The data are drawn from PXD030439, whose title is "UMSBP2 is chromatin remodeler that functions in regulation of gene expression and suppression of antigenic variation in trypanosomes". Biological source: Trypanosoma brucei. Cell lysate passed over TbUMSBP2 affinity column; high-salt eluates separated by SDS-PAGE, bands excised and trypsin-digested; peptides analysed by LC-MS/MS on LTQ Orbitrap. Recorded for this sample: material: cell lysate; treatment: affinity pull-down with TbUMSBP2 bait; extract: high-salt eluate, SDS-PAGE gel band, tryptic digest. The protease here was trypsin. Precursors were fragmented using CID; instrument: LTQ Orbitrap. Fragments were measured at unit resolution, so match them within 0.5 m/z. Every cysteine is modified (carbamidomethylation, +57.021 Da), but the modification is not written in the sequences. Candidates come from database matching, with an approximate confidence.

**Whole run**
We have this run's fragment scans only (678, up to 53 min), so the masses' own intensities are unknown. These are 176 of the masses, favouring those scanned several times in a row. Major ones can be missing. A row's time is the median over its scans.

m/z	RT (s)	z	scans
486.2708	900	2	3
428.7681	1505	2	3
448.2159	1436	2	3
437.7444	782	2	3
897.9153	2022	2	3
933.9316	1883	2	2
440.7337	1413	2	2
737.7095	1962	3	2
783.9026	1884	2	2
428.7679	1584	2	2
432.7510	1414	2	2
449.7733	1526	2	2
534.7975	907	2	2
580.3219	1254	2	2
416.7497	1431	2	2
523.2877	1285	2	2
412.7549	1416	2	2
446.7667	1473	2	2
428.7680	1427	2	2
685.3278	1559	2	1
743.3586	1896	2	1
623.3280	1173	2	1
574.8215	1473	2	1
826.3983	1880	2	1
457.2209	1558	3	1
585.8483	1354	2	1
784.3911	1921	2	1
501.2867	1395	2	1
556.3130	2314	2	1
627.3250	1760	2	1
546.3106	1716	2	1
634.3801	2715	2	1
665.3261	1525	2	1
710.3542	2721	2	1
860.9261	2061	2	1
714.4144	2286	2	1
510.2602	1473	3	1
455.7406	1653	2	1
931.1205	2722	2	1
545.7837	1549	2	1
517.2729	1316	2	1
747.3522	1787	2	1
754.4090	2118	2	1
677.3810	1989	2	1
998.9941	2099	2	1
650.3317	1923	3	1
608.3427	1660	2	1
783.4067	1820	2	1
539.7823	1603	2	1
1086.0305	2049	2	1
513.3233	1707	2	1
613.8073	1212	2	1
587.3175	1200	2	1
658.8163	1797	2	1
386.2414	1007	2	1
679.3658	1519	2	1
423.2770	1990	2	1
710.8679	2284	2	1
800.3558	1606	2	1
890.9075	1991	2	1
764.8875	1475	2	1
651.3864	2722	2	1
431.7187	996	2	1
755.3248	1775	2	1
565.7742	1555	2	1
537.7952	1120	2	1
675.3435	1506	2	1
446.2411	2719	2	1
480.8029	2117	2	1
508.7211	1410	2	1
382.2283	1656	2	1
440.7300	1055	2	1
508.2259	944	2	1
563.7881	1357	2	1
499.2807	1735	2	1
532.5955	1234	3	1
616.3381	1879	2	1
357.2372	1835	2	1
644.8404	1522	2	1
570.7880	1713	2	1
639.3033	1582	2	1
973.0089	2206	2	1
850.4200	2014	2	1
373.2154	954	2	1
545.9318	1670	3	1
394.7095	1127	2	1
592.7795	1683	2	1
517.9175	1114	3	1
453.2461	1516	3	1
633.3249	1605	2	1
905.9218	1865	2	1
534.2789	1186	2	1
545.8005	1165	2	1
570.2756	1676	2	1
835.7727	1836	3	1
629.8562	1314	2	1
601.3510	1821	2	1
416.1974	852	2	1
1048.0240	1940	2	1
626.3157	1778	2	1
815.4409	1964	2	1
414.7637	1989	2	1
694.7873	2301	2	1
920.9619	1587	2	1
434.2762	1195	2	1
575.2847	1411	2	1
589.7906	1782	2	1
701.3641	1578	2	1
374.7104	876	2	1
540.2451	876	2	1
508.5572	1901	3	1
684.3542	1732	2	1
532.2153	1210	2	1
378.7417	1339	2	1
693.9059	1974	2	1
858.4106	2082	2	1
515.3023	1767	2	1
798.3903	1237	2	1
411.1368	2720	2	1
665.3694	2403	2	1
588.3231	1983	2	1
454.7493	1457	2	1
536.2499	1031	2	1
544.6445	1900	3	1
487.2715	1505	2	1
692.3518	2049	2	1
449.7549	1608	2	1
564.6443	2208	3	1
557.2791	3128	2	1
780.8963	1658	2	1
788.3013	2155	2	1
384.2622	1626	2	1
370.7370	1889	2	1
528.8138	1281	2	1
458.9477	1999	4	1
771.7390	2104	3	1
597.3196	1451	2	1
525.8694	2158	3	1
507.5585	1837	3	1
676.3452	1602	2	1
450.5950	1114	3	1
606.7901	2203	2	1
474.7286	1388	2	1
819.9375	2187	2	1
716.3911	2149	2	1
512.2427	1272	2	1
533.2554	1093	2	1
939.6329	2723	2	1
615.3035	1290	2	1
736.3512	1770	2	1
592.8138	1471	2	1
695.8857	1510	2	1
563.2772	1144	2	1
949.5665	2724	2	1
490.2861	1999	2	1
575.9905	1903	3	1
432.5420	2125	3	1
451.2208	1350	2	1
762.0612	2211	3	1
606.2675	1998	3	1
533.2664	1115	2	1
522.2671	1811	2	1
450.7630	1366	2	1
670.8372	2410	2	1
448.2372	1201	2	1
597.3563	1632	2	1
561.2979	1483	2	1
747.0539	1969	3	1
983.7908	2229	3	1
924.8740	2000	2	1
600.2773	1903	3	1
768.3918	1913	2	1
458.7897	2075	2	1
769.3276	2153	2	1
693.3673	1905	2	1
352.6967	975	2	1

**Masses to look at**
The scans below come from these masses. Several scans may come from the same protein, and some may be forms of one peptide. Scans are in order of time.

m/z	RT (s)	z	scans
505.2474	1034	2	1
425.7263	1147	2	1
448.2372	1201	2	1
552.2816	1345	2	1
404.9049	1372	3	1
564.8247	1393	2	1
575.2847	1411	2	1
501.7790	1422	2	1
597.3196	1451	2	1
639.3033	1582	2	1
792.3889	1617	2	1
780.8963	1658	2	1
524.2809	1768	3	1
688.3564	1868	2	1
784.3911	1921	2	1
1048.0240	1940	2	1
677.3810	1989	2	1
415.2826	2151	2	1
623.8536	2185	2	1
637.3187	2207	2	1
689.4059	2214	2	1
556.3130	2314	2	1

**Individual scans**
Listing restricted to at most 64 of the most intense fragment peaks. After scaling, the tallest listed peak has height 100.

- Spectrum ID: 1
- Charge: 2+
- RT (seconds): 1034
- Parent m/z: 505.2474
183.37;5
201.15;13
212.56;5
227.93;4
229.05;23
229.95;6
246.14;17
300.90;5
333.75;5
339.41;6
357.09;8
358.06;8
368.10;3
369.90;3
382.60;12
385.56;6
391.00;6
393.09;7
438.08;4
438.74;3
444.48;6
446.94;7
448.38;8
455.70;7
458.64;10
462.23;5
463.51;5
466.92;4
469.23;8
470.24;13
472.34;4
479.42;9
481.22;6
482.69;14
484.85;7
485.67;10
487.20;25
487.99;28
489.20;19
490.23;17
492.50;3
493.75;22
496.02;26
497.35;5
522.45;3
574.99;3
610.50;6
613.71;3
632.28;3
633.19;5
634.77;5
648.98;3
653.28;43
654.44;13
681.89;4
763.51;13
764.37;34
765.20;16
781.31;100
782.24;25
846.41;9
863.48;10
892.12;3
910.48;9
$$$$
Candidate peptides:
#1 VEQYEDVK (99%)
From: Retrotransposon hot spot (RHS) protein, putative (3B10.235, Q584M5)
Fragment ions: 201.15 a2 | 229.05 b2 | 246.14 y2 | 357.09 b3 | 455.70 y7^2+ | 490.23 y4 | 496.02 precursor-H2O^2+ | 632.28 b5-NH3 | 653.28 y5 | 654.44 y5 13C | 764.37 b6 | 765.20 b6 13C | 781.31 y6 | 782.24 y6 13C | 846.41 b7-NH3 | 863.48 b7 | 910.48 y7

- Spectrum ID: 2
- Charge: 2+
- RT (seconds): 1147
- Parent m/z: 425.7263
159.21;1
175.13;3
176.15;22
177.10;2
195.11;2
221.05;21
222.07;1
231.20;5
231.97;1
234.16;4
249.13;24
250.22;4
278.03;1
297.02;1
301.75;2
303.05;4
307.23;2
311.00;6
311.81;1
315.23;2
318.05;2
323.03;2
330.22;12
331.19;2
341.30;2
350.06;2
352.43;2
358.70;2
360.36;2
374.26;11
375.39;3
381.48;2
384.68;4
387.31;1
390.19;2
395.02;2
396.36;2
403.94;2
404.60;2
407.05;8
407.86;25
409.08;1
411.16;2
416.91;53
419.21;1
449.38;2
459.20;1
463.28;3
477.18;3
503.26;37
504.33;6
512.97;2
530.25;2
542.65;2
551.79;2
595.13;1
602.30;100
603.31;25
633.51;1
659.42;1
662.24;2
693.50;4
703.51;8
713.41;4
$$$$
Candidate peptides:
#1 FTVEAQR (99%)
From: cysteine--tRNA ligase (Tb06.3A7.350, Q585F2)
Fragment ions: 175.13 y1 | 221.05 a2 | 231.20 b2-H2O | 249.13 b2 | 301.75 y5^2+ | 303.05 y2 | 330.22 b3-H2O | 374.26 y3 | 375.39 y3 13C | 416.91 precursor-H2O^2+ | 477.18 b4 | 503.26 y4 | 504.33 y4 13C | 530.25 b5-H2O | 602.30 y5 | 603.31 y5 13C | 703.51 y6

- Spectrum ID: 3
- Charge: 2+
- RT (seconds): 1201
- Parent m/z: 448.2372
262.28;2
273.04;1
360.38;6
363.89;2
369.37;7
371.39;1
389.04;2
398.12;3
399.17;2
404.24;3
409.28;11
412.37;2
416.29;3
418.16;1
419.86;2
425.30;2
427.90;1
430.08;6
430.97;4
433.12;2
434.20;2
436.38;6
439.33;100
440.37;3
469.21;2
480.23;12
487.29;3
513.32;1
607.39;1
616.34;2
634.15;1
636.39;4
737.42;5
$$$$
Candidate peptides:
#1 SATGVAFSR (99%)
From: Pyruvate, phosphate dikinase (Tb11.02.4150, Q385E1)
Fragment ions: 369.37 y7^2+ | 409.28 y3 | 416.29 b5 | 439.33 precursor-H2O^2+ | 469.21 b6-H2O | 480.23 y4 | 487.29 b6 | 636.39 y6 | 737.42 y7

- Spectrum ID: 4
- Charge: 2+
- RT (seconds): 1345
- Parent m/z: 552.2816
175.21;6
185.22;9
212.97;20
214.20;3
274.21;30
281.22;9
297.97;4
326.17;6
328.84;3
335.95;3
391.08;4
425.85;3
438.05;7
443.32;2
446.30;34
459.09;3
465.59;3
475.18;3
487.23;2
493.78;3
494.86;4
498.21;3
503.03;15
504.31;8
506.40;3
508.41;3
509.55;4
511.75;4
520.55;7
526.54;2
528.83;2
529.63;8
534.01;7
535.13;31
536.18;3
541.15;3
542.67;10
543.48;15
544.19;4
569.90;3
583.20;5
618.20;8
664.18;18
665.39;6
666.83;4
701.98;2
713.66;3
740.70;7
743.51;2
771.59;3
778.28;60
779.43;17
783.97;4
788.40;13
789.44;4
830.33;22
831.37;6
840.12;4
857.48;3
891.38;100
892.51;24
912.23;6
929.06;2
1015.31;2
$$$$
Candidate peptides:
#1 VIINCDDVR (90%)
#2 VILNCDDVR (5%)
From: Retrotransposon hot spot (RHS) protein, putative retrotransposon hot spot protein 4 (RHS4), putative (TB927.1.120, Q8IFI8)
Fragment ions (best match): 175.21 y1 | 185.22 a2 | 212.97 b2 | 274.21 y2 | 326.17 b3 | 446.30 y7^2+ | 487.23 y4-NH3 | 503.03 y8^2+ | 504.31 y4 | 543.48 precursor-H2O^2+ | 583.20 b5-NH3 | 664.18 y5 | 778.28 y6 | 779.43 y6 13C | 830.33 b7 | 831.37 b7 13C | 891.38 y7 | 892.51 y7 13C

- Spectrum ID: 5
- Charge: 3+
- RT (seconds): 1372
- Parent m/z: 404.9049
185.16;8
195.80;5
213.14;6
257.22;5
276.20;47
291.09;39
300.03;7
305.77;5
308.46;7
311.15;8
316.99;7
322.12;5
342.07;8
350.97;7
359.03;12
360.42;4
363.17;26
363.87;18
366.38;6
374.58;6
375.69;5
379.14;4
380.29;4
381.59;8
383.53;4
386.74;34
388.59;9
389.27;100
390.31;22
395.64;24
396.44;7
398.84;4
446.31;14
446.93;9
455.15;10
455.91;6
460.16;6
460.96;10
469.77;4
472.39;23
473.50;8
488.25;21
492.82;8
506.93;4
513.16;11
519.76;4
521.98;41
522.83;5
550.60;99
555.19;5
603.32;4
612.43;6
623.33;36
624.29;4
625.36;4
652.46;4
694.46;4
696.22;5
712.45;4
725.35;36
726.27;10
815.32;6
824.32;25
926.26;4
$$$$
Candidate peptides:
#1 LGVKDPDVITR (99%)
From: cysteine--tRNA ligase (Tb06.3A7.350, Q585F2)
Fragment ions: 257.22 b5^2+ | 276.20 y2 | 305.77 b6^2+ | 363.17 b7^2+ | 389.27 y3 | 390.31 y3 13C | 472.39 y8^2+ | 488.25 y4 | 513.16 b5 | 519.76 b10^2+ | 521.98 y9^2+ | 550.60 y10^2+ | 603.32 y5 | 725.35 b7 | 726.27 b7 13C | 815.32 y7 | 824.32 b8

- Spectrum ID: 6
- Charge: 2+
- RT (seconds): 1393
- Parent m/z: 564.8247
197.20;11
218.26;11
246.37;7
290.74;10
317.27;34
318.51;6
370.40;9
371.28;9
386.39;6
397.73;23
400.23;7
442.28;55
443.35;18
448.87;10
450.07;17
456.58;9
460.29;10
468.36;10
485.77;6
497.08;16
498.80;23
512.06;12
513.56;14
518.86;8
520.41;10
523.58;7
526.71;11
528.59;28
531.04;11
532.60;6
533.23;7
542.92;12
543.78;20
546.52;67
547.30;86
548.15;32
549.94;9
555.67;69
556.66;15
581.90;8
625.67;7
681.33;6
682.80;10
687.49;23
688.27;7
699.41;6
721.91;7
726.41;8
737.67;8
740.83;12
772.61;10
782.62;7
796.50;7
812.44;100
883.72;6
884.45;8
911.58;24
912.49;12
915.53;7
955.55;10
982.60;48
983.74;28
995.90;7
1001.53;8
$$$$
Candidate peptides:
#1 GRLDGALEVAK (95%)
From: Retrotransposon hot spot (RHS) protein, putative (3B10.235, Q584M5)
Fragment ions: 197.20 b2-NH3 | 218.26 y2 | 317.27 y3 | 442.28 b4 | 443.35 b4 13C | 555.67 precursor-H2O^2+ | 687.49 y7 | 812.44 b8 | 911.58 b9 | 912.49 b9 13C | 915.53 y9 | 982.60 b10 | 983.74 b10 13C

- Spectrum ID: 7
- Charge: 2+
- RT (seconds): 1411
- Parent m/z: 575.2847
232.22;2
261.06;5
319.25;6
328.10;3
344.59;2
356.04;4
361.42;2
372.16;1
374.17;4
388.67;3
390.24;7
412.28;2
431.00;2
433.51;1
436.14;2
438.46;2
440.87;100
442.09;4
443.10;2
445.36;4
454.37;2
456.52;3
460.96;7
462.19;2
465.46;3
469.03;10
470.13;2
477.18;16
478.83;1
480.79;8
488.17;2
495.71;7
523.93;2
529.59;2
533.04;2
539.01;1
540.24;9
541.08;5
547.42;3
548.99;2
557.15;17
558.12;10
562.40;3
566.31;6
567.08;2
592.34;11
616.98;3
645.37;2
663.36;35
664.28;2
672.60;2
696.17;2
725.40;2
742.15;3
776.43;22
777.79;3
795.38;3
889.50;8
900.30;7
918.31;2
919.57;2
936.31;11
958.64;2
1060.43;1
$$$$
Candidate peptides:
#1 EMILADSASGR (99%)
From: Pyruvate, phosphate dikinase (Tb11.02.4150, Q385E1)
Fragment ions: 261.06 b2 | 319.25 y3 | 374.17 b3 | 390.24 y4 | 445.36 y9^2+ | 477.18 y5 | 540.24 b5-H2O | 566.31 precursor-H2O^2+ | 592.34 y6 | 663.36 y7 | 664.28 y7 13C | 776.43 y8 | 889.50 y9 | 918.31 b9

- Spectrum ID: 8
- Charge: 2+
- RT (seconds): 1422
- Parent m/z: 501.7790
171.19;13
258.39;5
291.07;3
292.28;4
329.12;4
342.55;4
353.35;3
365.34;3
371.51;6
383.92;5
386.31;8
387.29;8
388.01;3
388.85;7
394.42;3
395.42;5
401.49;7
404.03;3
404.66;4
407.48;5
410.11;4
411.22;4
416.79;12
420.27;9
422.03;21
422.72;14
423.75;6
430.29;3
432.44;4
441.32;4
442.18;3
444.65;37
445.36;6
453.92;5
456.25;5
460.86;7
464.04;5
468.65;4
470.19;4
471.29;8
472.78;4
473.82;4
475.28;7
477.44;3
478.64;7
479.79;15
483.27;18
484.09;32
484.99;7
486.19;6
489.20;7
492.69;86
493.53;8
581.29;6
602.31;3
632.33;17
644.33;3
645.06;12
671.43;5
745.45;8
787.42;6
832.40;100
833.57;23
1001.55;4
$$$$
Candidate peptides:
#1 AVSIDIEQK (95%)
From: Retrotransposon hot spot (RHS) protein, putative (3B10.155, Q584M9)
Fragment ions: 171.19 b2 | 353.35 b4-H2O | 386.31 y3-H2O | 416.79 y7^2+ | 492.69 precursor-H2O^2+ | 581.29 b6-H2O | 632.33 y5 | 745.45 y6 | 832.40 y7 | 833.57 y7 13C

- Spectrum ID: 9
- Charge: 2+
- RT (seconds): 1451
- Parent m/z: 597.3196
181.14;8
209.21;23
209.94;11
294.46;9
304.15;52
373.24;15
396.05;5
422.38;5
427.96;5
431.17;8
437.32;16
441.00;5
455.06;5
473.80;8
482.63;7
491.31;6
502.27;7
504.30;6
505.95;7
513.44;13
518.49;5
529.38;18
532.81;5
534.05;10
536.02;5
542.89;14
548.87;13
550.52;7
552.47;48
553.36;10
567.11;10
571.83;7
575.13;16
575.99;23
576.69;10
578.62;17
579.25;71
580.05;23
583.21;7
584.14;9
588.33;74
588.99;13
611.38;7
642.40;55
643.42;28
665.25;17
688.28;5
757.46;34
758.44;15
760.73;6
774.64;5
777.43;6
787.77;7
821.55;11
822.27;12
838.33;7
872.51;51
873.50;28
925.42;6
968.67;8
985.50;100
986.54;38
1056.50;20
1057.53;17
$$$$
Candidate peptides:
#1 HALDDLGVTPR (99%)
From: cysteine--tRNA ligase (Tb06.3A7.350, Q585F2)
Fragment ions: 181.14 a2 | 209.21 b2 | 304.15 b3-H2O | 373.24 y3 | 437.32 b4 | 529.38 y5 | 552.47 b5 | 553.36 b5 13C | 588.33 precursor-H2O^2+ | 642.40 y6 | 643.42 y6 13C | 665.25 b6 | 757.46 y7 | 758.44 y7 13C | 821.55 b8 | 872.51 y8 | 873.50 y8 13C | 968.67 y9-NH3 | 985.50 y9 | 986.54 y9 13C | 1056.50 y10 | 1057.53 y10 13C

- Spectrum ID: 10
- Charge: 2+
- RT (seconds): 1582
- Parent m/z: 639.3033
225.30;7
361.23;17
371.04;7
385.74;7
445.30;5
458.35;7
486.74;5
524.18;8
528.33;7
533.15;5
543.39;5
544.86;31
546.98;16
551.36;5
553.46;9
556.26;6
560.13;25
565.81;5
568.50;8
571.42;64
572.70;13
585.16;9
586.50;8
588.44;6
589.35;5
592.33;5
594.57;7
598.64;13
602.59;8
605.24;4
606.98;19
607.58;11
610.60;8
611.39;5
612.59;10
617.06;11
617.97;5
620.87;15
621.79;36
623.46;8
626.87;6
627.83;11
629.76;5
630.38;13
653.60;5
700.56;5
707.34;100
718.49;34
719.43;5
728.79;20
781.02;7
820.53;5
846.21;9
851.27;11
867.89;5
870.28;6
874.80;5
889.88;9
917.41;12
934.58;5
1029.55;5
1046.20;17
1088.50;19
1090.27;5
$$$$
Candidate peptides:
#1 (+42.01)-M(+15.99)NQQFPIEGR (99%)
From: Retrotransposon hot spot (RHS) protein, putative retrotransposon hot spot protein 4 (RHS4), putative (TB927.1.120, Q8IFI8)
Fragment ions: 361.23 y3 | 543.39 b4-NH3 | 544.86 y9^2+ | 553.46 y5-H2O | 560.13 b4 | 571.42 y5 | 630.38 precursor-H2O^2+ | 707.34 b5 | 718.49 y6 | 719.43 y6 13C | 917.41 b7 | 1029.55 b8-NH3 | 1088.50 y9

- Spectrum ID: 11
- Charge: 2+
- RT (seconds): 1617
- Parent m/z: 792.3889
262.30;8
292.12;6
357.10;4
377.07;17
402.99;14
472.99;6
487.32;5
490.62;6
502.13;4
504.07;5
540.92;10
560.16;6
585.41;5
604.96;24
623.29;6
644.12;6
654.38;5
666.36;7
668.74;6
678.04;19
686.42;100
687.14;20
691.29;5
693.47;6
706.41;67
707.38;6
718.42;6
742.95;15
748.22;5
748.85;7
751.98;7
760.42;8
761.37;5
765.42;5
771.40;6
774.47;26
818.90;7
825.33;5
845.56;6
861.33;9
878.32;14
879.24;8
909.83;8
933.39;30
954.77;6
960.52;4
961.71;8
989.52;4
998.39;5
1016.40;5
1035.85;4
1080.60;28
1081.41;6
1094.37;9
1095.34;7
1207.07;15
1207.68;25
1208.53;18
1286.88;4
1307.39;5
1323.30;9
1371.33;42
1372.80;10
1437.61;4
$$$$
Candidate peptides:
#1 VIYQM(+15.99)NITDIDDK (99%)
From: cysteine--tRNA ligase (Tb06.3A7.350, Q585F2)
Fragment ions: 262.30 y2 | 377.07 y3 | 487.32 b4-NH3 | 504.07 b4 | 540.92 y9^2+ | 604.96 y10^2+ or y5 | 623.29 a5 | 686.42 y11^2+ | 706.41 y6 | 707.38 y6 13C | 742.95 y12^2+ | 748.22 b6-NH3 | 765.42 b6 | 861.33 b7-NH3 | 878.32 b7 | 879.24 b7 13C | 933.39 y8 | 1080.60 y9 | 1081.41 y9 13C | 1094.37 b9 | 1095.34 b9 13C | 1207.68 b10 | 1371.33 y11 | 1437.61 b12

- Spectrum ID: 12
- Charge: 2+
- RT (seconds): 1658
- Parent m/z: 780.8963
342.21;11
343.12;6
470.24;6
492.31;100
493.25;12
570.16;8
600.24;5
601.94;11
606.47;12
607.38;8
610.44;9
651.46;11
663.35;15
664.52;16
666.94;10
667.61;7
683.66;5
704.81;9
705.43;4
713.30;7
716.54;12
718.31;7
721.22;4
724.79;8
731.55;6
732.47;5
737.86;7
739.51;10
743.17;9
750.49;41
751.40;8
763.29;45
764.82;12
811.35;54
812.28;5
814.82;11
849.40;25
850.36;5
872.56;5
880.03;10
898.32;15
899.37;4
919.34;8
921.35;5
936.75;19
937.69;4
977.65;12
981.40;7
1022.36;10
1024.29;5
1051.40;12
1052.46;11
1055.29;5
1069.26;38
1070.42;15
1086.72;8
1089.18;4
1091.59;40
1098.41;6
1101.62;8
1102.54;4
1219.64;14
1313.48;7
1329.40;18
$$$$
Candidate peptides:
#1 (+42.01)-SLVQNQVSGNPYGR (99%)
From: Damage-control phosphatase ARMT1-like metal-binding domain-containing protein (Tb07.27E10.470, Q57ZG8)
Fragment ions: 342.21 b3 | 470.24 b4 | 492.31 y4 | 493.25 y4 13C | 606.47 y5 | 610.44 y11^2+ | 663.35 y6 | 716.54 y13^2+ | 750.49 y7 | 751.40 y7 13C | 811.35 b7 | 812.28 b7 13C | 849.40 y8 | 850.36 y8 13C | 898.32 b8 | 899.37 b8 13C | 977.65 y9 | 1051.40 b10-H2O | 1069.26 b10 | 1070.42 b10 13C | 1091.59 y10 | 1219.64 y11

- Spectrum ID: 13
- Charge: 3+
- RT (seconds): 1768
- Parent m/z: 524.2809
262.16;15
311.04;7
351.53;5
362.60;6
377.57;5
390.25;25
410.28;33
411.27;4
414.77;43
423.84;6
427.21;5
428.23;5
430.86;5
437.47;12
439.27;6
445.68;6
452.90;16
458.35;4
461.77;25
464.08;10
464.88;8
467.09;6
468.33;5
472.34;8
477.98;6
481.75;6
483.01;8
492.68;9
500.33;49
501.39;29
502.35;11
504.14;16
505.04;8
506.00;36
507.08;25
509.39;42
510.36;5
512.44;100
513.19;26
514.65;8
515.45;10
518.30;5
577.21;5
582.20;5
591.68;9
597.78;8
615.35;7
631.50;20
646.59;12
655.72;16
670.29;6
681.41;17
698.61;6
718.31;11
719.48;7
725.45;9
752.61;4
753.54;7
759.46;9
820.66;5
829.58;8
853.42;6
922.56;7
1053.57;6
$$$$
Candidate peptides:
#1 KYELFATSLQQSR (99%)
From: Valosin-containing protein homolog (Tb10.70.1190, Q38B27)
Fragment ions: 262.16 y2 | 390.25 y3 | 410.28 y7^2+ | 427.21 b7^2+ | 445.68 y8^2+ | 461.77 b8-H2O^2+ | 500.33 y4-H2O | 591.68 b10^2+ | 631.50 y5 or y11-H2O^2+ | 646.59 b11-H2O^2+ | 655.72 b11^2+ | 681.41 b5 | 718.31 y6 | 719.48 y6 13C | 853.42 b7 | 1053.57 b9

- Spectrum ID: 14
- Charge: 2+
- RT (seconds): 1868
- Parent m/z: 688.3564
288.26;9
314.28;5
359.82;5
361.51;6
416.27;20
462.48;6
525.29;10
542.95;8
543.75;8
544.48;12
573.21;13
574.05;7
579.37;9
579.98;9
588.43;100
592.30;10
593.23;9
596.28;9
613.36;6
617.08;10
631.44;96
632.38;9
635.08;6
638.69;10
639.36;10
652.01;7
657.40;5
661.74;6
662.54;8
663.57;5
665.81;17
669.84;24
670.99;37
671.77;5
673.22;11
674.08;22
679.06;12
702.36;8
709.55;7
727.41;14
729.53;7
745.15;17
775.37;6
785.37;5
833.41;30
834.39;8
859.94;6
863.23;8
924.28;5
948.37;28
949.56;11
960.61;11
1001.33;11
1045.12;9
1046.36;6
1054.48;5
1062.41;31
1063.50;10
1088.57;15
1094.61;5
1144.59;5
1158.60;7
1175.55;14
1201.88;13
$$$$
Candidate peptides:
#1 SILNDMASQQLR (99%)
From: Retrotransposon hot spot (RHS) protein, putative retrotransposon hot spot protein 4 (RHS4), putative (TB927.1.120, Q8IFI8)
Fragment ions: 288.26 y2 | 314.28 b3 | 416.27 y3 | 525.29 b5-H2O | 544.48 y4 | 588.43 y10^2+ | 613.36 y5-H2O | 631.44 y5 | 632.38 y5 13C | 657.40 b6-NH3 | 702.36 y6 | 727.41 b7-H2O | 745.15 b7 | 833.41 y7 | 834.39 y7 13C | 948.37 y8 | 949.56 y8 13C | 960.61 b9 | 1062.41 y9 | 1063.50 y9 13C | 1088.57 b10 | 1158.60 y10-NH3 | 1175.55 y10

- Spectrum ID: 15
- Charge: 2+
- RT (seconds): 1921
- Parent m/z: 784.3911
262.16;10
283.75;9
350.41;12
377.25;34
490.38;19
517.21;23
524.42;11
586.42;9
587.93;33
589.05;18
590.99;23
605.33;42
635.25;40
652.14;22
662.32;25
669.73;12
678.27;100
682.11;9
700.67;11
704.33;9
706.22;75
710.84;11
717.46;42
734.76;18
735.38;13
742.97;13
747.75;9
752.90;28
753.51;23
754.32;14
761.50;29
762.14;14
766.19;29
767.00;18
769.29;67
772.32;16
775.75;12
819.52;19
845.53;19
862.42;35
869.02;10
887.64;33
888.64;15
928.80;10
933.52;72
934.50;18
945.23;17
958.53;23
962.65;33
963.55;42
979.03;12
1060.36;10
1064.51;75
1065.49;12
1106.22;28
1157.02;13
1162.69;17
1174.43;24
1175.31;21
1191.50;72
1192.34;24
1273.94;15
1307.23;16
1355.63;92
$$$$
Relative to scan 11, this peptide measures about 16.00 Da lighter. The peaks in common include scan 11's y2, y3, y6 and y8. Moved by the same mass, divided by the ion's charge: scan 11's b7 to 862.42, b10 to 1191.50, y9 to 1064.51, y11 to 1355.63, y11^2+ to 678.27.
Candidate peptides:
#1 VIYQMNITDIDDK (99%)
From: cysteine--tRNA ligase (Tb06.3A7.350, Q585F2)
Fragment ions: 262.16 y2 | 377.25 y3 | 490.38 y4 | 605.33 y5 | 635.25 b5 | 678.27 y11^2+ | 706.22 y6 | 819.52 y7 | 845.53 b7-NH3 | 862.42 b7 | 933.52 y8 | 934.50 y8 13C | 963.55 b8 | 1064.51 y9 | 1065.49 y9 13C | 1191.50 b10 | 1192.34 b10 13C | 1355.63 y11

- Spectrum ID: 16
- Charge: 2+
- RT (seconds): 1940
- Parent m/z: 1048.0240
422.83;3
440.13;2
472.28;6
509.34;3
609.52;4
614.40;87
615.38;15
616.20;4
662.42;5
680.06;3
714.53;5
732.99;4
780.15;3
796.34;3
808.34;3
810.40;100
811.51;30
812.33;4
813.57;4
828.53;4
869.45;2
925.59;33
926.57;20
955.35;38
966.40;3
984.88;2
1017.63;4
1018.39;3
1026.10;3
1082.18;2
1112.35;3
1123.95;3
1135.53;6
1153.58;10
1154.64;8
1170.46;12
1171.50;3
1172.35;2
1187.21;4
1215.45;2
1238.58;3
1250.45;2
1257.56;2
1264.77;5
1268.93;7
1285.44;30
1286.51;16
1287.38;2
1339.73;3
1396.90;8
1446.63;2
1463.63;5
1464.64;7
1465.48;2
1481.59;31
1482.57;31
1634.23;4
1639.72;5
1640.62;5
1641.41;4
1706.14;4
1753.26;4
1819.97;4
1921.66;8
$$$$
Candidate peptides:
#1 AN(+0.98)GVLNEDQDIDPVPQITR (75%)
#2 ANGVLN(+0.98)EDQDIDPVPQITR (5%)
From: Valosin-containing protein homolog (Tb10.70.1190, Q38B27)
Fragment ions (best match): 614.40 y5 | 615.38 y5 13C | 796.34 b8-H2O | 810.40 y7 | 811.51 y7 13C | 925.59 y8 | 955.35 y17^2+ | 1135.53 y10-H2O | 1153.58 y10 | 1154.64 y10 13C | 1170.46 b11 | 1171.50 b11 13C | 1257.56 a12 | 1285.44 b12 | 1286.51 b12 13C | 1463.63 b14-H2O | 1464.64 b14-NH3 | 1465.48 b14-NH3 13C | 1481.59 b14 | 1482.57 b14 13C | 1639.72 y14 | 1640.62 y14 13C

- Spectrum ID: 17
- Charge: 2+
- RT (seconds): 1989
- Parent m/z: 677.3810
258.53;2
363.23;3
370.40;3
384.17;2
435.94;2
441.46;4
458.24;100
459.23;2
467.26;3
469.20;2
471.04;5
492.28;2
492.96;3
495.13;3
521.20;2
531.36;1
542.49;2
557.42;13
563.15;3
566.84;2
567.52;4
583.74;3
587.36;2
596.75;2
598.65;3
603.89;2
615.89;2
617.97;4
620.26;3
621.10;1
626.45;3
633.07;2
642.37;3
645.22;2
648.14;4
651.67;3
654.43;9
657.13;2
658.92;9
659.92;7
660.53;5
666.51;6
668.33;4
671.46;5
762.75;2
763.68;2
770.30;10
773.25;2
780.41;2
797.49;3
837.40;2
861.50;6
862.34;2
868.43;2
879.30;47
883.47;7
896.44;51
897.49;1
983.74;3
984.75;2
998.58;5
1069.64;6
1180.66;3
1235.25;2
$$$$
Candidate peptides:
#1 GNIADLVNVPSVR (99%)
From: Cytosolic leucyl aminopeptidase (lap, Q6Q833)
Fragment ions: 458.24 y4 | 459.23 y4 13C | 471.04 b5 | 557.42 y5 | 654.43 y6-NH3 | 668.33 precursor-H2O^2+ | 671.46 y6 | 770.30 y7 | 780.41 b8-NH3 | 797.49 b8 | 879.30 b9-NH3 | 883.47 y8 | 896.44 b9 | 897.49 b9 13C | 998.58 y9 | 1069.64 y10

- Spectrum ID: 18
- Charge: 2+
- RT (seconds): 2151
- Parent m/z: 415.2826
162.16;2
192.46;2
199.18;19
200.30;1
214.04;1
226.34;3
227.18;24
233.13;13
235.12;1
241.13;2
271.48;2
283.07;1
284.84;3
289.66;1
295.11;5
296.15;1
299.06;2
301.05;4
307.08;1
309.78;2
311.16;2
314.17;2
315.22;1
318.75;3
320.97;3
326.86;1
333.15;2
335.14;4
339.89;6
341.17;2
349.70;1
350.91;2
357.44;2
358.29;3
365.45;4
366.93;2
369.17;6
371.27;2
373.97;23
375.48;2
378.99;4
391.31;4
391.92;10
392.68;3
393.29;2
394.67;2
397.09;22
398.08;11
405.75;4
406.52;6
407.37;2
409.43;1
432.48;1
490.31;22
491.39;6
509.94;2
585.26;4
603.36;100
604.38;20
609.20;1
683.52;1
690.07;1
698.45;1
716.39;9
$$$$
Candidate peptides:
#1 ILIPFVK (70%)
From: Damage-control phosphatase ARMT1-like metal-binding domain-containing protein (Tb07.27E10.470, Q57ZG8), if the peptide is right
Fragment ions: 199.18 a2 | 227.18 b2 | 490.31 y4 | 491.39 y4 13C | 603.36 y5 | 604.38 y5 13C | 716.39 y6

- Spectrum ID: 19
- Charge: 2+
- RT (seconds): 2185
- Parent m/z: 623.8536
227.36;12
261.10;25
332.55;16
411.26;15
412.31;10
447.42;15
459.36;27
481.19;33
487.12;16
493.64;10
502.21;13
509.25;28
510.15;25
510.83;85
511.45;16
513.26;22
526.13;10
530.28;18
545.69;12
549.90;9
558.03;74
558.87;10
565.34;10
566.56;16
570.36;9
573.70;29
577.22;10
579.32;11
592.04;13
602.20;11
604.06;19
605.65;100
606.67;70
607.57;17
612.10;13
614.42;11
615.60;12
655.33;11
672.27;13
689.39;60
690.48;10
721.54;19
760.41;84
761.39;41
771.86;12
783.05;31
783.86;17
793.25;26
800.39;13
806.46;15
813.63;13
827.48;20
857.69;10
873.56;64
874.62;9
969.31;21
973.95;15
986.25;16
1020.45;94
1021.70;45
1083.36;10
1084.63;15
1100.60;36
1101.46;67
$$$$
Candidate peptides:
#1 LLFLANQWNK (99%)
From: cysteine--tRNA ligase (Tb06.3A7.350, Q585F2)
Fragment ions: 227.36 b2 | 261.10 y2 | 447.42 y3 | 459.36 a4 | 510.83 y8^2+ | 655.33 b6-NH3 | 672.27 b6 or y5-NH3 | 689.39 y5 | 690.48 y5 13C | 760.41 y6 | 761.39 y6 13C | 800.39 b7 | 873.56 y7 | 874.62 y7 13C | 1020.45 y8 | 1100.60 b9

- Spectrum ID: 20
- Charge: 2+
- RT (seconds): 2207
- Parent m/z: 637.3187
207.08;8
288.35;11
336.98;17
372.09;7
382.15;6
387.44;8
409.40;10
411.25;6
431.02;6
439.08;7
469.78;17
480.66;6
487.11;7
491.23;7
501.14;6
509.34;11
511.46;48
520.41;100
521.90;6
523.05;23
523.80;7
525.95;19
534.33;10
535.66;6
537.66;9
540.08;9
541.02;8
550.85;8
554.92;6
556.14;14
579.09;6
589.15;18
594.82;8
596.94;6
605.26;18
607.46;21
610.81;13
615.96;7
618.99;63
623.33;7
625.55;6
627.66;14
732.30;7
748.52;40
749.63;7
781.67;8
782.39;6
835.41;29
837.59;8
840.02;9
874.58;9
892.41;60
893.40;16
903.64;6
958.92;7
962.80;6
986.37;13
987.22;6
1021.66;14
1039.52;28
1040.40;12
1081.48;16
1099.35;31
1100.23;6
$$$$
Candidate peptides:
#1 SFFGSVDM(+15.99)VLR (99%)
From: cysteine--tRNA ligase (Tb06.3A7.350, Q585F2)
Fragment ions: 207.08 a2 | 288.35 y2 | 382.15 b3 | 387.44 y3 | 409.40 y7-H2O^2+ | 411.25 a4 | 439.08 b4 | 511.46 y9-H2O^2+ | 520.41 y9^2+ | 525.95 b5 | 534.33 y4 | 748.52 y6 | 749.63 y6 13C | 835.41 y7 | 892.41 y8 | 893.40 y8 13C | 986.37 b9 | 987.22 b9 13C | 1039.52 y9 | 1040.40 y9 13C | 1081.48 b10-H2O | 1099.35 b10 | 1100.23 b10 13C

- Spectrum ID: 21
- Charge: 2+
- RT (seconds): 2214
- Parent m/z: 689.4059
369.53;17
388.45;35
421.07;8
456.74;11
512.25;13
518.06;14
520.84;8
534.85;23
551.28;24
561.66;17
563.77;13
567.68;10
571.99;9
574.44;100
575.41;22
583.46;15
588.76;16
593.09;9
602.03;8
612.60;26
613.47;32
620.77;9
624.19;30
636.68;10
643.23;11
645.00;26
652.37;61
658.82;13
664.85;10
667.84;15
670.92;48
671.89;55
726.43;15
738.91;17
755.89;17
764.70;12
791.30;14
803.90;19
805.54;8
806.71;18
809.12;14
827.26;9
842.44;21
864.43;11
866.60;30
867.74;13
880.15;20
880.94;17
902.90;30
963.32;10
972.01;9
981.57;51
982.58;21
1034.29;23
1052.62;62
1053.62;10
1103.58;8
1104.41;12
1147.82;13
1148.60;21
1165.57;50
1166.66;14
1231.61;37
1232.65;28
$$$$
Candidate peptides:
#1 LVLADTLTYLQK (99%)
From: Cytosolic leucyl aminopeptidase (lap, Q6Q833)
Fragment ions: 388.45 y3 | 512.25 b5 | 551.28 y4 | 583.46 y10^2+ | 613.47 b6 | 652.37 y5 | 726.43 b7 | 866.60 y7 | 867.74 y7 13C | 981.57 y8 | 982.58 y8 13C | 1052.62 y9 | 1053.62 y9 13C | 1103.58 b10 | 1165.57 y10 | 1166.66 y10 13C | 1231.61 b11 | 1232.65 b11 13C

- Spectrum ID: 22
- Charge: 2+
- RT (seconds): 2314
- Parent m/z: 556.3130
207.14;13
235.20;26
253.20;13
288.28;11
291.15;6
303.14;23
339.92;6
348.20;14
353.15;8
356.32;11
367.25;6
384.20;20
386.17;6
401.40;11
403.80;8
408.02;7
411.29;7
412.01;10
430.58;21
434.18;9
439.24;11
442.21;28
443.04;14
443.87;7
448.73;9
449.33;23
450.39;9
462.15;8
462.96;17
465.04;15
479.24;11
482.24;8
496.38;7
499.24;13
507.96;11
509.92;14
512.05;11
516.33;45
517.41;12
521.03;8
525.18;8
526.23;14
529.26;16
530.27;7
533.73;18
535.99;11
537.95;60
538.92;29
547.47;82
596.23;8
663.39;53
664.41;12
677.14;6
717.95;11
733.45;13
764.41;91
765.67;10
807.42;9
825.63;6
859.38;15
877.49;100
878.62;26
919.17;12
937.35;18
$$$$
Candidate peptides:
#1 AYLTFDILR (99%)
From: cysteine--tRNA ligase (Tb06.3A7.350, Q585F2)
Fragment ions: 207.14 a2 | 235.20 b2 | 288.28 y2 | 348.20 b3 | 401.40 y3 | 439.24 y7^2+ | 449.33 b4 | 450.39 b4 13C | 516.33 y4 | 517.41 y4 13C | 521.03 y8^2+ | 547.47 precursor-H2O^2+ | 596.23 b5 | 663.39 y5 | 664.41 y5 13C | 764.41 y6 | 877.49 y7 | 878.62 y7 13C

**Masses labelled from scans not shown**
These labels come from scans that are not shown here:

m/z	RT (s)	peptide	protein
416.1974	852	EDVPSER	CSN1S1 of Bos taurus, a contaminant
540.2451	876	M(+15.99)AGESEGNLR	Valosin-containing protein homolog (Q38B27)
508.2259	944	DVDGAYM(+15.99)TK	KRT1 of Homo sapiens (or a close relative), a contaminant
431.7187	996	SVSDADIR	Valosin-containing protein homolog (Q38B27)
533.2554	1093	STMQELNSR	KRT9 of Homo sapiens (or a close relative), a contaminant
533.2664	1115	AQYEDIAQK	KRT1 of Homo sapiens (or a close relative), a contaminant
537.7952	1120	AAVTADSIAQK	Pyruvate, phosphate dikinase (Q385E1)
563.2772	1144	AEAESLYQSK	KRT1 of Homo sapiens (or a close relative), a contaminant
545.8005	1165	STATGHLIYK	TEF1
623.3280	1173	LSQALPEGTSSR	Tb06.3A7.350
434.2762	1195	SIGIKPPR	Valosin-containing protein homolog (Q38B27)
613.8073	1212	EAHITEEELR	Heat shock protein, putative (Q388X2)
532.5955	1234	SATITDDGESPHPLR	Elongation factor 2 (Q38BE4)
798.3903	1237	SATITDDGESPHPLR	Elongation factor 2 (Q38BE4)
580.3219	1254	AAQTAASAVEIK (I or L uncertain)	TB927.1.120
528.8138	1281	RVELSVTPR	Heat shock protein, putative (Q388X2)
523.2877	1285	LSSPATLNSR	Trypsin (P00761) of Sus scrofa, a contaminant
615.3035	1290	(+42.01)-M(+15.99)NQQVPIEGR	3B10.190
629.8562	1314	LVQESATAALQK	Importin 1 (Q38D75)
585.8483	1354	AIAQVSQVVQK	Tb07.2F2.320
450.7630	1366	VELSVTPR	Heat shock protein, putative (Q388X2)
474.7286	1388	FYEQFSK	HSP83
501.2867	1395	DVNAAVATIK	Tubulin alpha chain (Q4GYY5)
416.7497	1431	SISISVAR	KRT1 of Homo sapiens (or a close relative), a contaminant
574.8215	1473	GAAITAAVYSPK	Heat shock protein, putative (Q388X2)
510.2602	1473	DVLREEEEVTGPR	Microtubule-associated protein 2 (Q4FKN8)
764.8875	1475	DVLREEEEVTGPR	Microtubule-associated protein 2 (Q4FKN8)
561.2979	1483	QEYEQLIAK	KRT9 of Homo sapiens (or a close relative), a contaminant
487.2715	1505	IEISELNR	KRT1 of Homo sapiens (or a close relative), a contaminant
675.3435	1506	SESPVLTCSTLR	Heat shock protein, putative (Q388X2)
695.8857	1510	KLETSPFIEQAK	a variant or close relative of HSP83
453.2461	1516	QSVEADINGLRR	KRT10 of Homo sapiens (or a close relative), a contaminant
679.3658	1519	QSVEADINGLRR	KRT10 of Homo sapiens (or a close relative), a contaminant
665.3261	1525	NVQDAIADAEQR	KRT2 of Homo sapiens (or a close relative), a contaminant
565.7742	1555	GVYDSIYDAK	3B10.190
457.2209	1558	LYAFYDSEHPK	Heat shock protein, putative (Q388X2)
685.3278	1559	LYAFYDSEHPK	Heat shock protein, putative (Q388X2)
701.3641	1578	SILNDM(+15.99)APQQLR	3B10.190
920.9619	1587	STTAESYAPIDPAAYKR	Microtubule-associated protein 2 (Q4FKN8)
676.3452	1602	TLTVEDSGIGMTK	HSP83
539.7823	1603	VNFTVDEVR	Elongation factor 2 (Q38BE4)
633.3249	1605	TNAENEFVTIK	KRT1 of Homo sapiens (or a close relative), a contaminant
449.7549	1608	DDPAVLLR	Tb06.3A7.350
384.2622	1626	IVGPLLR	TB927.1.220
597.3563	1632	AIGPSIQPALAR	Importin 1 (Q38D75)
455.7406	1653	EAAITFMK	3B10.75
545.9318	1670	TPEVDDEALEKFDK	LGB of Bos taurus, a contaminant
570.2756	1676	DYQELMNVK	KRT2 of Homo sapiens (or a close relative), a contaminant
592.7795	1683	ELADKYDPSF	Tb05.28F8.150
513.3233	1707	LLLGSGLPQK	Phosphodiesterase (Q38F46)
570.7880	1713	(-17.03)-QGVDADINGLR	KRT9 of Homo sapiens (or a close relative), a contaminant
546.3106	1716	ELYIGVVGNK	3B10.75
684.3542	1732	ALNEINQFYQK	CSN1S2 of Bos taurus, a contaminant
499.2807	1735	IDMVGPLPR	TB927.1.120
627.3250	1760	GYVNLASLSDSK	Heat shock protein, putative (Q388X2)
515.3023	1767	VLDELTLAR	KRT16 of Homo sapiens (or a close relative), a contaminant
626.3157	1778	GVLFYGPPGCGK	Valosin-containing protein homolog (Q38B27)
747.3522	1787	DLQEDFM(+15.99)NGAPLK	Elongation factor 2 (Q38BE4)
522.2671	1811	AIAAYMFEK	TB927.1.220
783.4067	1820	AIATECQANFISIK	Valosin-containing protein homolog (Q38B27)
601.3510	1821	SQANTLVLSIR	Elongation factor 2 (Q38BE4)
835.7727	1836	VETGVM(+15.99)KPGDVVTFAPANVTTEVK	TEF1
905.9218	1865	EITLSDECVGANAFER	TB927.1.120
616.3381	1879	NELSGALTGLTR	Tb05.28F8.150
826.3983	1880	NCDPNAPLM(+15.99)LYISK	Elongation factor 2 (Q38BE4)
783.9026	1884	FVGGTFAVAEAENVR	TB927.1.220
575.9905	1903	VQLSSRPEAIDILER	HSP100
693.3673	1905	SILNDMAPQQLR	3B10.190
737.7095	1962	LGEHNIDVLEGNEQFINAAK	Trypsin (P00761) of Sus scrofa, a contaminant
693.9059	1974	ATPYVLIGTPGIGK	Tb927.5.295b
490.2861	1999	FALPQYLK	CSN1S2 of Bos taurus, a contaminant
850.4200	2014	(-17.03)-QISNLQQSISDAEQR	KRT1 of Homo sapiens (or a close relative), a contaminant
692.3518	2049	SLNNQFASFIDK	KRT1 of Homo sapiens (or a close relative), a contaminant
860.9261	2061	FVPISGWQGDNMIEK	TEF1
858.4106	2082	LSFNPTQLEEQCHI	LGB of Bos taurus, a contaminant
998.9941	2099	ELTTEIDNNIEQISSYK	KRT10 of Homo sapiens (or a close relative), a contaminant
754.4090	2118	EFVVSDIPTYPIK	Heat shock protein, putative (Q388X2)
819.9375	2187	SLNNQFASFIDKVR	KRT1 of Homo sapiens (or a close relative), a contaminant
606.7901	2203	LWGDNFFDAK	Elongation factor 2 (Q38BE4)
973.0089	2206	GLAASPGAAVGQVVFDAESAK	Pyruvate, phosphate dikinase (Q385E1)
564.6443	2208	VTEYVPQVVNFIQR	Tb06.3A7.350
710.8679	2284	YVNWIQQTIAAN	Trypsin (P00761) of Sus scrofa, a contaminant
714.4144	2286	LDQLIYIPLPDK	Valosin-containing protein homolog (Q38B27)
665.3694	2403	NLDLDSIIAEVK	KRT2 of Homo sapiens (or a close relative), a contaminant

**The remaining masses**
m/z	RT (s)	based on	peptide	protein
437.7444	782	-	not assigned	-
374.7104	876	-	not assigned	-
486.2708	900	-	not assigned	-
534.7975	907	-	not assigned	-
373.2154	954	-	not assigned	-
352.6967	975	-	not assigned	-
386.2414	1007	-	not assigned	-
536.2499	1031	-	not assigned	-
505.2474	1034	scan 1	VEQYEDVK	3B10.235
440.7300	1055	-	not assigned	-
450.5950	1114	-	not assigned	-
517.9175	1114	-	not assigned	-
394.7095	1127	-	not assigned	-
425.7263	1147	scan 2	FTVEAQR	Tb06.3A7.350
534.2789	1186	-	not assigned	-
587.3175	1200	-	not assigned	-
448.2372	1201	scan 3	SATGVAFSR	Pyruvate, phosphate dikinase (Q385E1)
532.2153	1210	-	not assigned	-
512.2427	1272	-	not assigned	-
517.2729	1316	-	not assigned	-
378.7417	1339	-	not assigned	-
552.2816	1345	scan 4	VIINCDDVR	TB927.1.120
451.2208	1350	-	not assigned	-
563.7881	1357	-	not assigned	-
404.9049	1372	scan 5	LGVKDPDVITR	Tb06.3A7.350
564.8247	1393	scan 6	GRLDGALEVAK	3B10.235
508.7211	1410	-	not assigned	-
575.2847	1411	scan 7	EMILADSASGR	Pyruvate, phosphate dikinase (Q385E1)
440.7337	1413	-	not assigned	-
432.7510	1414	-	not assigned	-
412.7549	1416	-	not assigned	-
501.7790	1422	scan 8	AVSIDIEQK	3B10.155
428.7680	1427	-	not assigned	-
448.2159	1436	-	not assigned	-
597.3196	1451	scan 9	HALDDLGVTPR	Tb06.3A7.350
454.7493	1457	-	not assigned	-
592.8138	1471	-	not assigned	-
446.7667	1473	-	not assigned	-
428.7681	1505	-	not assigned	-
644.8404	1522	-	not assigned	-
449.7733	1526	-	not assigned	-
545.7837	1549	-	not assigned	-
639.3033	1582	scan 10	(+42.01)-M(+15.99)NQQFPIEGR	TB927.1.120
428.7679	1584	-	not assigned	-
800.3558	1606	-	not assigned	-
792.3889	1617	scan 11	VIYQM(+15.99)NITDIDDK	Tb06.3A7.350
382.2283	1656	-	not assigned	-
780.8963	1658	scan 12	(+42.01)-SLVQNQVSGNPYGR	Tb07.27E10.470
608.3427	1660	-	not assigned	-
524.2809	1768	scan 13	KYELFATSLQQSR	Valosin-containing protein homolog (Q38B27)
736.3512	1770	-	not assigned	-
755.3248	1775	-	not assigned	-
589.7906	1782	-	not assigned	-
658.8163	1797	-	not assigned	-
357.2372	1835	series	likely an ethoxylated polymer, one of a series 44.026 Da apart in neutral mass	-
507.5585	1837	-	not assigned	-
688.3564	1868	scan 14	SILNDMASQQLR	TB927.1.120
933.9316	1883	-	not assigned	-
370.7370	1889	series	likely an ethoxylated polymer, one of a series 44.026 Da apart in neutral mass	-
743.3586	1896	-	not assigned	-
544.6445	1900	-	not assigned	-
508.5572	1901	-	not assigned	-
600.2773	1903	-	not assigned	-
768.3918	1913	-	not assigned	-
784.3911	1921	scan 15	VIYQMNITDIDDK	Tb06.3A7.350
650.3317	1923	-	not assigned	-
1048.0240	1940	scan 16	AN(+0.98)GVLNEDQDIDPVPQITR (site uncertain)	Valosin-containing protein homolog (Q38B27)
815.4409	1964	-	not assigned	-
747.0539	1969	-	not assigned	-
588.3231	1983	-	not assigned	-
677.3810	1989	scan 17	GNIADLVNVPSVR	lap
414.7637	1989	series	likely an ethoxylated polymer, one of a series 44.026 Da apart in neutral mass	-
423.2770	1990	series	likely an ethoxylated polymer, one of a series 44.026 Da apart in neutral mass	-
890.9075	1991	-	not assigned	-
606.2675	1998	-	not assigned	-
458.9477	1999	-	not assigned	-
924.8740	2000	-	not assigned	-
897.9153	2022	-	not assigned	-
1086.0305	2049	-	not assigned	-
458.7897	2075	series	likely an ethoxylated polymer, one of a series 44.026 Da apart in neutral mass	-
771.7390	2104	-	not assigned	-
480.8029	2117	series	likely an ethoxylated polymer, one of a series 44.026 Da apart in neutral mass	-
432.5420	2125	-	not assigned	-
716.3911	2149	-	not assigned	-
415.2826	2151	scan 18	ILIPFVK (uncertain)	Tb07.27E10.470, if the peptide is right
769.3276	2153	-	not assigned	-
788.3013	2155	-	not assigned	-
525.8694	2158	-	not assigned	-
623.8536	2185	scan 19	LLFLANQWNK	Tb06.3A7.350
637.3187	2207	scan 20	SFFGSVDM(+15.99)VLR	Tb06.3A7.350
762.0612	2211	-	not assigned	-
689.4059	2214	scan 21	LVLADTLTYLQK	lap
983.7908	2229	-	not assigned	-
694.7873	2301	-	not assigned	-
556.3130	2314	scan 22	AYLTFDILR	Tb06.3A7.350
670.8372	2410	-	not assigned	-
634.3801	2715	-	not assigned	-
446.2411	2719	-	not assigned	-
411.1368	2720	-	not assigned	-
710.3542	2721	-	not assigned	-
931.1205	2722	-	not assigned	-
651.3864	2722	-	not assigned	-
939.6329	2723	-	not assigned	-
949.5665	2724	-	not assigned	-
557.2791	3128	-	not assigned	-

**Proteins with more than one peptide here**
- Scans 1 and 6: 2 peptides of Retrotransposon hot spot (RHS) protein, putative (3B10.235, Q584M5). These scans cover residues 174-184 and 379-386 of its 845 residues.
- Scans 2, 5, 9, 11, 15, 19, 20 and 22: 7 peptides of cysteine--tRNA ligase (Tb06.3A7.350, Q585F2). These scans cover residues 79-87, 98-110, 140-146, 252-262, 443-453, 457-466 and 487-497 of its 785 residues.
- Scans 3 and 7: 2 peptides of Pyruvate, phosphate dikinase (Tb11.02.4150, Q385E1). These scans cover residues 256-264 and 603-613 of its 913 residues.
- Scans 4, 10 and 14: 3 peptides of Retrotransposon hot spot (RHS) protein, putative retrotransposon hot spot protein 4 (RHS4), putative (TB927.1.120, Q8IFI8). These scans cover residues 1-10, 442-450 and 642-653 of its 856 residues.
- Scans 13 and 16: 2 peptides of Valosin-containing protein homolog (Tb10.70.1190, Q38B27). These scans cover residues 701-719 and 740-752 of its 780 residues.
- Scans 17 and 21: 2 peptides of Cytosolic leucyl aminopeptidase (lap, Q6Q833). These scans cover residues 399-410 and 479-491 of its 671 residues.